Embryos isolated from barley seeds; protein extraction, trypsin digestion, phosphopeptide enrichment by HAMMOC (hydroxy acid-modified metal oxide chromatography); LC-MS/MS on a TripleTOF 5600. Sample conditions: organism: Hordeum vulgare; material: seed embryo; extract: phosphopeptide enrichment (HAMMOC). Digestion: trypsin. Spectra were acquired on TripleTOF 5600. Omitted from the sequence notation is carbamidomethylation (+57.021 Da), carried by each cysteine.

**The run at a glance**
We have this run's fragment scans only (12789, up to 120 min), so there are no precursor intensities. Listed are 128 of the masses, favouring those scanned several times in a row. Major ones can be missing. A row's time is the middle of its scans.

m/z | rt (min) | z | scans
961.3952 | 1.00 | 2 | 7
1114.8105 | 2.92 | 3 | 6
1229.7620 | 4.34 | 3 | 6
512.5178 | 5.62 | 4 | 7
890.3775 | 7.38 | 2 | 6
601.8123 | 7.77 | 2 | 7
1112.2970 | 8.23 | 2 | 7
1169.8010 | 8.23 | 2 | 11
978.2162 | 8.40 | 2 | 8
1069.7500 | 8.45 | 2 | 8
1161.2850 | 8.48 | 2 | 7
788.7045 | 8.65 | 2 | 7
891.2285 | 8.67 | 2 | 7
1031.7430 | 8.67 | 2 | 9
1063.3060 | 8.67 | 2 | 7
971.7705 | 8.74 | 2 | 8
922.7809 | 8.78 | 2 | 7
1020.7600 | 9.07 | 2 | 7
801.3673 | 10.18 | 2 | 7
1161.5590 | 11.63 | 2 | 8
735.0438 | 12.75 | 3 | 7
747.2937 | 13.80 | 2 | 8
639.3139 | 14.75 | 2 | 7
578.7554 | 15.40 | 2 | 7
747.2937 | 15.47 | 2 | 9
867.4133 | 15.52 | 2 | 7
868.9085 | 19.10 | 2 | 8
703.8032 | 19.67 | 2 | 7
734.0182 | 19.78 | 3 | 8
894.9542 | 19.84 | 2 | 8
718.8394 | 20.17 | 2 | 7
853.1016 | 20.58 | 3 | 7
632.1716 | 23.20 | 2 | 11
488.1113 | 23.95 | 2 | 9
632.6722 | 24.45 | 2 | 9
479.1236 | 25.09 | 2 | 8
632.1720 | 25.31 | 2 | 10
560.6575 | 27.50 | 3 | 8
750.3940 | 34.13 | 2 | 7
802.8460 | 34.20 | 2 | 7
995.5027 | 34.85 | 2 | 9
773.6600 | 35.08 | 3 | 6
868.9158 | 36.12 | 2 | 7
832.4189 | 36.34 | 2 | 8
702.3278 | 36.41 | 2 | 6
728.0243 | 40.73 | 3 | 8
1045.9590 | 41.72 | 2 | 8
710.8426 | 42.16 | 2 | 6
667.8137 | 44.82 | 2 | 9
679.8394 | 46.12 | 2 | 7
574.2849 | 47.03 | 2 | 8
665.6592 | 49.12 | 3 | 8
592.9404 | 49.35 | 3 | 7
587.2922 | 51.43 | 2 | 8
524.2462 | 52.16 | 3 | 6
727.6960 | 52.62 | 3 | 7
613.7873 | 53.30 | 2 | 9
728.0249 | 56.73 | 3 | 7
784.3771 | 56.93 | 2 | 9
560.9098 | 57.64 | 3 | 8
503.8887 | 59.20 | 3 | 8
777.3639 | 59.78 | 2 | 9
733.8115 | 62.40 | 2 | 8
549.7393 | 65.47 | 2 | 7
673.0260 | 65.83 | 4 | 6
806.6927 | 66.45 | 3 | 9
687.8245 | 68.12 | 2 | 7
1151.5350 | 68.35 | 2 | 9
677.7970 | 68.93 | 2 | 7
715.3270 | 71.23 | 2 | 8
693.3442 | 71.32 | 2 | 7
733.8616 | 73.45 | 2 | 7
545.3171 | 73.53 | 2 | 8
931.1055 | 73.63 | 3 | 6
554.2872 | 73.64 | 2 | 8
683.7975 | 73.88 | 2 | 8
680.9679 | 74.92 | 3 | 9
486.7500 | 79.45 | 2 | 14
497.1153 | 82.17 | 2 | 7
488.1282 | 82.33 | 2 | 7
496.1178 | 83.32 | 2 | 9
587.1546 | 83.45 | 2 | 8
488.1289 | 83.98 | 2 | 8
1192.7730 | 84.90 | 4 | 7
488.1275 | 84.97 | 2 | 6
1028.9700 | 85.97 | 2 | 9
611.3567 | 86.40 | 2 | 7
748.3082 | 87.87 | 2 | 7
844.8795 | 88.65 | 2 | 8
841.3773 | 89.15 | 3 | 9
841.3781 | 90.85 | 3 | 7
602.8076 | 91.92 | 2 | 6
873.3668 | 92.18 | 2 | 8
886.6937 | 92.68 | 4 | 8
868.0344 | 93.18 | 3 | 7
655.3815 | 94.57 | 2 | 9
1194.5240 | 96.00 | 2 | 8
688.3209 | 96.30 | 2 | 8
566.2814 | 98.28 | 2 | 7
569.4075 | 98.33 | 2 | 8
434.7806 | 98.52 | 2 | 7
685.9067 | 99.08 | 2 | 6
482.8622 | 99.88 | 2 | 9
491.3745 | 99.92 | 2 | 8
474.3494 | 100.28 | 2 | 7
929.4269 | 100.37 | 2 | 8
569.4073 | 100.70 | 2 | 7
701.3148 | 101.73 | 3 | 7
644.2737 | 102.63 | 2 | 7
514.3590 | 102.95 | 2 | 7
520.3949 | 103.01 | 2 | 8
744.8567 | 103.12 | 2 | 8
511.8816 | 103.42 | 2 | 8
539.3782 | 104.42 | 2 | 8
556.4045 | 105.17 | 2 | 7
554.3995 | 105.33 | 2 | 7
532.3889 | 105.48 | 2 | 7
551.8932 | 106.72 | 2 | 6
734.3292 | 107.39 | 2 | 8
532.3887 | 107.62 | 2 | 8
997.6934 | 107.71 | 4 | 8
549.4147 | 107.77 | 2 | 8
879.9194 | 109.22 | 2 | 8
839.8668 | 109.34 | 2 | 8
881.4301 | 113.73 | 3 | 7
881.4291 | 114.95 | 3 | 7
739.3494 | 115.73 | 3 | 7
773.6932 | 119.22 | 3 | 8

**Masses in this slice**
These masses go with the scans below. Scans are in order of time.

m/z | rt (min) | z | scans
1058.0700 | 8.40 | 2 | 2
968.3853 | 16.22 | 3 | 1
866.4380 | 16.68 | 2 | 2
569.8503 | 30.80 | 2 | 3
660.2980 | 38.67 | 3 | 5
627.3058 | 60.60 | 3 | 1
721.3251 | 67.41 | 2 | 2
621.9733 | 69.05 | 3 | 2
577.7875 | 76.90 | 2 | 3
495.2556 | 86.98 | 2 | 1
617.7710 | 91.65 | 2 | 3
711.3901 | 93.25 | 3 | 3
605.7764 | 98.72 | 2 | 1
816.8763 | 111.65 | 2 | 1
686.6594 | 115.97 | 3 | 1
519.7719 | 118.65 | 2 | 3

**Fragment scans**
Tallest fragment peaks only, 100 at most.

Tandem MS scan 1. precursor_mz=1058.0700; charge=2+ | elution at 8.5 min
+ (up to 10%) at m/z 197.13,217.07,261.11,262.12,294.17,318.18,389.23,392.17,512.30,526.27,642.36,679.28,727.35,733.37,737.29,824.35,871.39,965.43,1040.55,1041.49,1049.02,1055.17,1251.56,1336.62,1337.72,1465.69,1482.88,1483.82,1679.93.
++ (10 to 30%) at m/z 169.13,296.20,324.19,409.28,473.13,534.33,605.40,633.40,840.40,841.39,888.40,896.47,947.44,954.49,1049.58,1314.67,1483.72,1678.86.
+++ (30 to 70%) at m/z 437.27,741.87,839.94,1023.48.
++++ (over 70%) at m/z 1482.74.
Shortlist: {"(-17.03)-QLVLPVPAFNVINGGSHAGNK": "99%"}
Marked peaks: 318.18 is y3, 526.27 is y5, 727.35 is y8, 841.39 is y9, 954.49 is y10, 1314.67 is y13, 1482.74 is y15, 741.87 is y15++, 1678.86 is y17, 839.94 is y17++, 896.47 is y18++, 324.19 is b3, 437.27 is b4, 534.33 is b5, 633.40 is b6, 824.35 is y9-NH3, 1465.69 is y15-NH3, 733.37 is y15-NH3++, 197.13 is a2, 296.20 is a3, 1049.58 is precursor-NH3++, 642.36 is internal PAFNVI

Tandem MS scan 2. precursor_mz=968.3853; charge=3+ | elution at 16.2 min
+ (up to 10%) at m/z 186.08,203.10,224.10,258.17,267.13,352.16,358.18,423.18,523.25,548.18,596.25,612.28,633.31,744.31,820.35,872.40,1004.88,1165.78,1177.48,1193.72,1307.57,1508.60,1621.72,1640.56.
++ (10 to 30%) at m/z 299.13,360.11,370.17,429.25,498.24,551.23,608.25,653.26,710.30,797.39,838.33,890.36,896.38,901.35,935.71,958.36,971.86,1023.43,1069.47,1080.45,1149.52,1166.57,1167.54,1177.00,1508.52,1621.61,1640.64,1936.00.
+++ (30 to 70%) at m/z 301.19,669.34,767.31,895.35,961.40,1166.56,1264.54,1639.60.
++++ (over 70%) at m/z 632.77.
Shortlist: {"MYQGAGPGGAAGMDEDMPSGGAGAGGGS(+79.97)GAGPK": "90%"}
Marked peaks: 301.19 is y3, 429.25 is y5, 596.25 is y6, 653.26 is y7, 710.30 is y8, 767.31 is y9, 838.33 is y10, 895.35 is y11, 1023.43 is y13, 1080.45 is y14, 1264.54 is y16, 632.77 is y16++, 971.86 is y22++, 551.23 is b5, 608.25 is b6, 961.40 is b11, 1508.60 is b16, 1639.60 is b17, 669.34 is y9-H3PO4, 820.35 is y10-H2O, 797.39 is y11-H3PO4, 1166.56 is y16-H3PO4, 744.31 is b8-H2O, 1621.61 is b17-H2O, 935.71 is precursor-H3PO4+++, 360.11 is internal DED

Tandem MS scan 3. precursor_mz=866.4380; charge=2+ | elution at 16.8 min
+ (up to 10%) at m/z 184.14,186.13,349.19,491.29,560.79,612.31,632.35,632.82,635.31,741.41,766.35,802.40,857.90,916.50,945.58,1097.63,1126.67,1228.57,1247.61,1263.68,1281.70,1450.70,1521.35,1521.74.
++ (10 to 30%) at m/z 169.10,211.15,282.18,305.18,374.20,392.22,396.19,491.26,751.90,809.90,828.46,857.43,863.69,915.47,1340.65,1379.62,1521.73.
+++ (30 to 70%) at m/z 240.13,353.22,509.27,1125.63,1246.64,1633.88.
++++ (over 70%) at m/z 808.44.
Shortlist: {"LPAASS(+79.97)PLSSHLVSSAK": "95%"}
Marked peaks: 305.18 is y3, 392.22 is y4, 828.46 is y8, 1125.63 is y11, 1450.70 is y14, 1521.73 is y15, 809.90 is y16++, 211.15 is b2, 282.18 is b3, 353.22 is b4, 1340.65 is b13, 374.20 is y4-H2O, 1281.70 is y13-H3PO4, 509.27 is b6-H3PO4, 857.43 is precursor-H2O++

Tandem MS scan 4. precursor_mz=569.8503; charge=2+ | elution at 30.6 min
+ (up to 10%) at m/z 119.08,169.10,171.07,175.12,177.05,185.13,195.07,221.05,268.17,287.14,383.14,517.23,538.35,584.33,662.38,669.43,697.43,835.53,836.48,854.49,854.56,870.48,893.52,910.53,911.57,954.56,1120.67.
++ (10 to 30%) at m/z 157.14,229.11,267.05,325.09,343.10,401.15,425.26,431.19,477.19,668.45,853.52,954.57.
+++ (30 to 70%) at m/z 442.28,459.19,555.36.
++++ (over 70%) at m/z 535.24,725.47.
Shortlist: {"AITQGILPAVR": "85%", "AITQGIIPAVR": "10%"}
The I/L forms fit the peaks equally well.
Marked peaks (first sequence): 175.12 is y1, 442.28 is y4, 555.36 is y5, 668.45 is y6, 725.47 is y7, 853.52 is y8, 954.57 is y9, 185.13 is b2, 584.33 is b6, 697.43 is b7, 425.26 is y4-NH3, 268.17 is b3-H2O, 157.14 is a2, 669.43 is a7, 169.10 is internal PA

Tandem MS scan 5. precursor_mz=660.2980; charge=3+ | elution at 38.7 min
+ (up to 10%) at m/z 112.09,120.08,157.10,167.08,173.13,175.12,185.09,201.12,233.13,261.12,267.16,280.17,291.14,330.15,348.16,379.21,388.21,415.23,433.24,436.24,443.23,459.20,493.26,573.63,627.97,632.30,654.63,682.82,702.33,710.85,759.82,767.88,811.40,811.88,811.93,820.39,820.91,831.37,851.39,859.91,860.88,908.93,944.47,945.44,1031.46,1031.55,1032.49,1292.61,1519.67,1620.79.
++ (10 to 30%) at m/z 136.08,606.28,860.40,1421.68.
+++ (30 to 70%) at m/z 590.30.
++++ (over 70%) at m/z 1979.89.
Shortlist: {"YPSLGTGGGFRES(+79.97)PGGGFR": "80%", "YPSLGT(+79.97)GGGFRESPGGGFR": "10%"}
The doubt is over which residue is modified.
Marked peaks (first sequence): 379.21 is y3, 436.24 is y4, 493.26 is y5, 590.30 is y6, 759.82 is y15++, 261.12 is b2, 348.16 is b3, 944.47 is y9-H3PO4, 710.85 is y15-H3PO4++, 1620.79 is y17-H3PO4, 851.39 is y17-NH3++, 330.15 is b3-H2O, 443.23 is b4-H2O, 233.13 is a2, 654.63 is precursor-NH3+++, 120.08 is Imm-F, 136.08 is Imm-Y

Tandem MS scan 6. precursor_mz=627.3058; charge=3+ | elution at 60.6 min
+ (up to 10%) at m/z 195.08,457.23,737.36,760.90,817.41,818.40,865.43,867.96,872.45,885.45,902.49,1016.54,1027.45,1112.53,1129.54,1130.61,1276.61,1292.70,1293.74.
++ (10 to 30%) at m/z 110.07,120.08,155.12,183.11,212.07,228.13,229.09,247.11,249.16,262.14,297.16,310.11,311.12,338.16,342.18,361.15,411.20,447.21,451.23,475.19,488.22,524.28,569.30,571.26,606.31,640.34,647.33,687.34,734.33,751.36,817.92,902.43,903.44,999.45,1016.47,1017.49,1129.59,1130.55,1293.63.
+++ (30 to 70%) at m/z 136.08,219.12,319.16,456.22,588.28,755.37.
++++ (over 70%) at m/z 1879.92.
Shortlist: {"M(+15.99)VNNIYLNFDALHGDK": "99%"}
Marked peaks: 262.14 is y2, 319.16 is y3, 456.22 is y4, 569.30 is y5, 640.34 is y6, 755.37 is y7, 902.43 is y8, 1016.47 is y9, 817.41 is y14++, 247.11 is b2, 361.15 is b3, 475.19 is b4, 588.28 is b5, 751.36 is b6, 737.36 is y7-H2O, 999.45 is y9-NH3, 1112.53 is y10-NH3, 297.16 is b3-CH4SO, 411.20 is b4-CH4SO, 524.28 is b5-CH4SO, 571.26 is b5-NH3, 687.34 is b6-CH4SO, 219.12 is a2, 229.09 is internal NN, 110.07 is Imm-H, 120.08 is Imm-F, 136.08 is Imm-Y

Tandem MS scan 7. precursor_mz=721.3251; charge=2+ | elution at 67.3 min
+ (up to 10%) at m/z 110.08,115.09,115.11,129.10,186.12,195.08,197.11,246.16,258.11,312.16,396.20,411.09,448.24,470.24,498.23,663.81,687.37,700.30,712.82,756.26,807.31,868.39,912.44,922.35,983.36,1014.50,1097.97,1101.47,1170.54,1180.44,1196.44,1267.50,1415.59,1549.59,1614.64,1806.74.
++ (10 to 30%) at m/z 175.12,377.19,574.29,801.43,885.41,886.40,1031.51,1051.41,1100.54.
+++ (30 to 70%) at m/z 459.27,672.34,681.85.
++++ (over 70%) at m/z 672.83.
Shortlist: {"SRS(+79.97)TENIDAAAAR": "65%", "S(+79.97)RSTENIDAAAAR": "30%"}
The doubt is over which residue is modified.
Marked peaks (first sequence): 175.12 is y1, 246.16 is y2, 459.27 is y5, 574.29 is y6, 687.37 is y7, 801.43 is y8, 1031.51 is y10, 912.44 is y9-H2O, 1014.50 is y10-NH3, 1100.54 is y11-H3PO4, 885.41 is b8-H3PO4, 672.34 is precursor-H3PO4++, 712.82 is precursor-NH3++

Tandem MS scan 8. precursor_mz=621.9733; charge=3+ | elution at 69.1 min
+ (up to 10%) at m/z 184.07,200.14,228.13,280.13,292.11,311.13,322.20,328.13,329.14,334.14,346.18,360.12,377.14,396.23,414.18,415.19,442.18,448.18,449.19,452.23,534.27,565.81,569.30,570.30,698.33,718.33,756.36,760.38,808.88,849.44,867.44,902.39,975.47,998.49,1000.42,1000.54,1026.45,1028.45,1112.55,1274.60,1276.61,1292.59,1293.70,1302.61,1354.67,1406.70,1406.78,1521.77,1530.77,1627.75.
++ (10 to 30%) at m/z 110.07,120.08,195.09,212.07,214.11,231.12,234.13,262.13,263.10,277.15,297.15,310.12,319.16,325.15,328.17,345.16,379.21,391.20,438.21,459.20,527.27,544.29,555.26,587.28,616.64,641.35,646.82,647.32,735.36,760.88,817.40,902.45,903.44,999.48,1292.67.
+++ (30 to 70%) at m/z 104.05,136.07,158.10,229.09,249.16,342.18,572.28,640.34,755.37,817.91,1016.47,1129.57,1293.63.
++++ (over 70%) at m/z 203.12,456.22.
Compared with scan 6, this peptide measures about 16.00 Da lighter. Shared peaks include that scan's y3, y4, y5, y6, y7, y8, y9 and y14++. Shifted by that mass: that scan's b2 to 231.12, b3 to 345.16, b4 to 459.20, b5 to 572.28, b6 to 735.36.
Shortlist: {"MVNNIYLNFDALHGDK": "99%"}
Marked peaks: 319.16 is y3, 456.22 is y4, 569.30 is y5, 640.34 is y6, 755.37 is y7, 902.45 is y8, 1016.47 is y9, 1129.57 is y10, 646.82 is y11++, 760.38 is y13++, 817.40 is y14++, 231.12 is b2, 345.16 is b3, 459.20 is b4, 572.28 is b5, 735.36 is b6, 438.21 is y4-H2O, 998.49 is y9-H2O, 1112.55 is y10-NH3, 1274.60 is y11-H2O, 808.88 is y14-NH3++, 328.13 is b3-NH3, 442.18 is b4-NH3, 555.26 is b5-NH3, 718.33 is b6-NH3, 203.12 is a2, 544.29 is a5, 195.09 is internal HG, 229.09 is internal NN, 249.16 is internal IY-CO, 277.15 is internal IY, 310.12 is internal HGD, 334.14 is internal FDA, 342.18 is internal NNI, 379.21 is internal ALHG, 448.18 is internal NFDA, 104.05 is Imm-M, 110.07 is Imm-H, 120.08 is Imm-F, 136.07 is Imm-Y

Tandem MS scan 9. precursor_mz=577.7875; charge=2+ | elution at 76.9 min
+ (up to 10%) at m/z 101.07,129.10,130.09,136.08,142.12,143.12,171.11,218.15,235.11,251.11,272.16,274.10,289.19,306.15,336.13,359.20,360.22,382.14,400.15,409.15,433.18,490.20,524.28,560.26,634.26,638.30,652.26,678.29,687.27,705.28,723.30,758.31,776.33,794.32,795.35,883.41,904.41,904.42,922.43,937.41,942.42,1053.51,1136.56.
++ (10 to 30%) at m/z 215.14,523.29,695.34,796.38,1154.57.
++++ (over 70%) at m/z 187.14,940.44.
Shortlist: {"TLGSTGDYAAAK": "99%"}
Marked peaks: 218.15 is y2, 289.19 is y3, 360.22 is y4, 523.29 is y5, 638.30 is y6, 695.34 is y7, 796.38 is y8, 883.41 is y9, 940.44 is y10, 1053.51 is y11, 215.14 is b2, 272.16 is b3, 359.20 is b4, 795.35 is b8, 937.41 is b10, 129.10 is y1-H2O, 130.09 is y1-NH3, 922.43 is y10-H2O, 187.14 is a2, 1154.57 is precursor, 143.12 is internal LG-CO, 171.11 is internal LG, 235.11 is internal YA, 274.10 is internal TGD, 136.08 is Imm-Y

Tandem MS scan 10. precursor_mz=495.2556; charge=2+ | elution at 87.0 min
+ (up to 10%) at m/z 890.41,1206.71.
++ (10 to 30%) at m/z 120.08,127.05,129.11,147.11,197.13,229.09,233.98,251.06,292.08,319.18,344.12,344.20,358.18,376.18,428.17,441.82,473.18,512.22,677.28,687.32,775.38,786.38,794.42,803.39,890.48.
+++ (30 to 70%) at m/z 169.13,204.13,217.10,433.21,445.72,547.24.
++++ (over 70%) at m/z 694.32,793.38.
Shortlist: {"VPVFNGGDGK": "99%"}
Marked peaks: 147.11 is y1, 204.13 is y2, 376.18 is y4, 433.21 is y5, 547.24 is y6, 694.32 is y7, 793.38 is y8, 445.72 is y9++, 197.13 is b2, 786.38 is b8, 677.28 is y7-NH3, 775.38 is y8-H2O, 169.13 is a2, 344.20 is internal PVF, 120.08 is Imm-F

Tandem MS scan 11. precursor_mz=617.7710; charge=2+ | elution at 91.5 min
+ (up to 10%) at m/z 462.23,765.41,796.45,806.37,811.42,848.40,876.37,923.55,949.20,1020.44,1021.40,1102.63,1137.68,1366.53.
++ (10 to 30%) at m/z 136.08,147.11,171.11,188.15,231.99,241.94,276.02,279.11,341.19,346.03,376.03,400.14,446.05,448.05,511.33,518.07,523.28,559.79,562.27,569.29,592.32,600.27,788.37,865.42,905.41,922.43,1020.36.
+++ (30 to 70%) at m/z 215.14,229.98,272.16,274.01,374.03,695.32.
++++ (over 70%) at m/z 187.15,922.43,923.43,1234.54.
Compared with scan 9, this peptide measures about 79.97 Da heavier. Recurring here: that scan's b2, b3 and y5.
Shortlist: {"TLGS(+79.97)TGDYAAAK": "85%", "TLGST(+79.97)GDYAAAK": "5%"}
The doubt is over which residue is modified.
Marked peaks (first sequence): 147.11 is y1, 523.28 is y5, 695.32 is y7, 215.14 is b2, 272.16 is b3, 922.43 is y10-H3PO4, 187.15 is a2, 136.08 is Imm-Y

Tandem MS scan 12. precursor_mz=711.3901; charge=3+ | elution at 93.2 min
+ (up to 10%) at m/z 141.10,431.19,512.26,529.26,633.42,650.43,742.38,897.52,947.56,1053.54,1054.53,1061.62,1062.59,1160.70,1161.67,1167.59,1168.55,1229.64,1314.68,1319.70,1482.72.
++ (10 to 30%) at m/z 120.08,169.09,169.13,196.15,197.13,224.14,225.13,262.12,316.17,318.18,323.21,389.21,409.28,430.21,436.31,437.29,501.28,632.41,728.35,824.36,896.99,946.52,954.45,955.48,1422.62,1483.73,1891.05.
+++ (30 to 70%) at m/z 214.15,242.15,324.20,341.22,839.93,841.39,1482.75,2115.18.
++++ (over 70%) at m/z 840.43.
Relative to scan 1, the neutral mass is about 17.02 Da heavier. Shared peaks include that scan's y3, y9, y13, y15 and y17++. Moved by the same mass: scan 1's b3 to 341.22, b6 to 650.43.
Shortlist: {"QLVLPVPAFNVINGGSHAGNK": "99%"}
Marked peaks: 318.18 is y3, 389.21 is y4, 841.39 is y9, 1053.54 is y11, 1167.59 is y12, 1314.68 is y13, 1482.75 is y15, 839.93 is y17++, 1891.05 is y19, 242.15 is b2, 341.22 is b3, 650.43 is b6, 824.36 is y9-NH3, 224.14 is b2-H2O, 323.21 is b3-H2O, 324.20 is b3-NH3, 632.41 is b6-H2O, 947.56 is b9-H2O, 1061.62 is b10-H2O, 1062.59 is b10-NH3, 1160.70 is b11-H2O, 1161.67 is b11-NH3, 214.15 is a2, 262.12 is internal FN, 409.28 is internal VLPV, 430.21 is internal PAFN, 120.08 is Imm-F, 840.43 is y17++ isotope

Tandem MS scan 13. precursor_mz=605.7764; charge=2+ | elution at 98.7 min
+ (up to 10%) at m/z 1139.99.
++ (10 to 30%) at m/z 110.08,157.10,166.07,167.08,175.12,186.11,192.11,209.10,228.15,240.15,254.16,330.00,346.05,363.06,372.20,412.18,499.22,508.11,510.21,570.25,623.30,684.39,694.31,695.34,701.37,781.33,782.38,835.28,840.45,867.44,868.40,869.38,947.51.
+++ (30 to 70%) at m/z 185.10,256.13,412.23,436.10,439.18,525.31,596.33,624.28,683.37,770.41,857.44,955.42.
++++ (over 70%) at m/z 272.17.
Shortlist: {"(+42.01)-AAASSSALAS(+79.97)PR": "99%"}
Marked peaks: 175.12 is y1, 272.17 is y2, 439.18 is y3, 510.21 is y4, 623.30 is y5, 868.40 is y8, 185.10 is b2, 256.13 is b3, 412.23 is y4-H3PO4, 525.31 is y5-H3PO4, 167.08 is b2-H2O, 412.18 is b5-H2O, 499.22 is b6-H2O, 570.25 is b7-H2O, 157.10 is a2

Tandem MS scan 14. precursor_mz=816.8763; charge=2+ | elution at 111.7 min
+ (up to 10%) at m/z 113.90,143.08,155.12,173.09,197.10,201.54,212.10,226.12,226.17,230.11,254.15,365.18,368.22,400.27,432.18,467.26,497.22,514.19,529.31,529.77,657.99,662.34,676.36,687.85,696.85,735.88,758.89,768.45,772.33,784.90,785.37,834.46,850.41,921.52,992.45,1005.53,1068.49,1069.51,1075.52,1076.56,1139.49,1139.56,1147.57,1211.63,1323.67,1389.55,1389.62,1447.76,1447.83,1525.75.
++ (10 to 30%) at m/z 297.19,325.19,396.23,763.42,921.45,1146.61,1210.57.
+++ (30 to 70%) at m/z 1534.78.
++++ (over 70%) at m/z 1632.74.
Shortlist: {"AAS(+79.97)IAAM(+15.99)SASFERPK": "98%"}
Marked peaks: 400.27 is y3, 529.31 is y4, 763.42 is y6, 834.46 is y7, 1139.56 is y10, 1210.57 is y11, 1323.67 is y12, 662.34 is y12++, 143.08 is b2, 696.85 is y13-H3PO4++, 212.10 is b3-H3PO4, 325.19 is b4-H3PO4, 396.23 is b5-H3PO4, 467.26 is b6-H3PO4, 1632.74 is precursor

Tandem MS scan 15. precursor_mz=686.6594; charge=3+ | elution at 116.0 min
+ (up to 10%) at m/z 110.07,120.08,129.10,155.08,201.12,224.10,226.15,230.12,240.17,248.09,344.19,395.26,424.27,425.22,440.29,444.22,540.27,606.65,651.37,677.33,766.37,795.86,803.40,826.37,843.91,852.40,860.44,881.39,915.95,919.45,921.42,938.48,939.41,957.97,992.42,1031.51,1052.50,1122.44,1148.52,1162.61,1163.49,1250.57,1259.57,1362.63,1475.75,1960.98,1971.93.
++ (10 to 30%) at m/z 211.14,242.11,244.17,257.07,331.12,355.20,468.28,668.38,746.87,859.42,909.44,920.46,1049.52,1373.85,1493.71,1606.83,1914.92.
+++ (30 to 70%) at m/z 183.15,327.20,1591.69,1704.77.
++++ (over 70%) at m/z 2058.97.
Shortlist: {"SGPIISQDIEHDARQS(+79.97)PK": "99%"}
Marked peaks: 244.17 is y2, 766.37 is y6, 881.39 is y7, 795.86 is y13++, 852.40 is y14++, 242.11 is b3, 355.20 is b4, 468.28 is b5, 129.10 is y1-H2O, 677.33 is y5-H2O, 668.38 is y6-H3PO4, 920.46 is y8-H3PO4, 1049.52 is y9-H3PO4, 1162.61 is y10-H3PO4, 746.87 is y13-H3PO4++, 803.40 is y14-H3PO4++, 224.10 is b3-H2O, 327.20 is a4, 440.29 is a5, 331.12 is internal SQD, 110.07 is Imm-H

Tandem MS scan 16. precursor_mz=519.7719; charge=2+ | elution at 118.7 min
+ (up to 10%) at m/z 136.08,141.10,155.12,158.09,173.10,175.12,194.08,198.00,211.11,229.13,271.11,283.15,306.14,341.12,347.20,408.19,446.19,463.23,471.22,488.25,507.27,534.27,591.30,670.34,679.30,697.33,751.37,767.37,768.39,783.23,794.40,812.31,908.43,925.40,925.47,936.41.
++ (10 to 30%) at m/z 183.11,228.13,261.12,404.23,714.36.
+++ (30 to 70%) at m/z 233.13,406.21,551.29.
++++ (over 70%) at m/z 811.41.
Shortlist: {"LNPYFGTAR": "99%"}
Marked peaks: 347.20 is y3, 404.23 is y4, 551.29 is y5, 714.36 is y6, 811.41 is y7, 406.21 is y7++, 925.47 is y8, 463.23 is y8++, 228.13 is b2, 488.25 is b4, 158.09 is y1-NH3, 229.13 is y2-NH3, 534.27 is y5-NH3, 697.33 is y6-NH3, 794.40 is y7-NH3, 908.43 is y8-NH3, 211.11 is b2-NH3, 471.22 is b4-NH3, 233.13 is internal PY-CO, 261.12 is internal PY, 306.14 is internal FGT, 136.08 is Imm-Y

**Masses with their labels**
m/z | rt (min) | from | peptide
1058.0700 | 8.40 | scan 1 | (-17.03)-QLVLPVPAFNVINGGSHAGNK
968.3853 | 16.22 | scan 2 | MYQGAGPGGAAGMDEDMPSGGAGAGGGS(+79.97)GAGPK
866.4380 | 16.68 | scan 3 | LPAASS(+79.97)PLSSHLVSSAK
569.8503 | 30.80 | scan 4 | AITQGILPAVR
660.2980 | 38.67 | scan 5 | YPSLGTGGGFRES(+79.97)PGGGFR (site uncertain)
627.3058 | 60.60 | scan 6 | M(+15.99)VNNIYLNFDALHGDK
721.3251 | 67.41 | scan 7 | SRS(+79.97)TENIDAAAAR (site uncertain)
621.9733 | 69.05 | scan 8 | MVNNIYLNFDALHGDK
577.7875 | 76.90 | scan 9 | TLGSTGDYAAAK
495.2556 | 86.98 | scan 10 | VPVFNGGDGK
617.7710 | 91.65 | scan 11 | TLGS(+79.97)TGDYAAAK (site uncertain)
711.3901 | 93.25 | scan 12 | QLVLPVPAFNVINGGSHAGNK
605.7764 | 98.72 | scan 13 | (+42.01)-AAASSSALAS(+79.97)PR
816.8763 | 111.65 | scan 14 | AAS(+79.97)IAAM(+15.99)SASFERPK
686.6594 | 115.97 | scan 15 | SGPIISQDIEHDARQS(+79.97)PK
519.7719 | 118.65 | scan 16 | LNPYFGTAR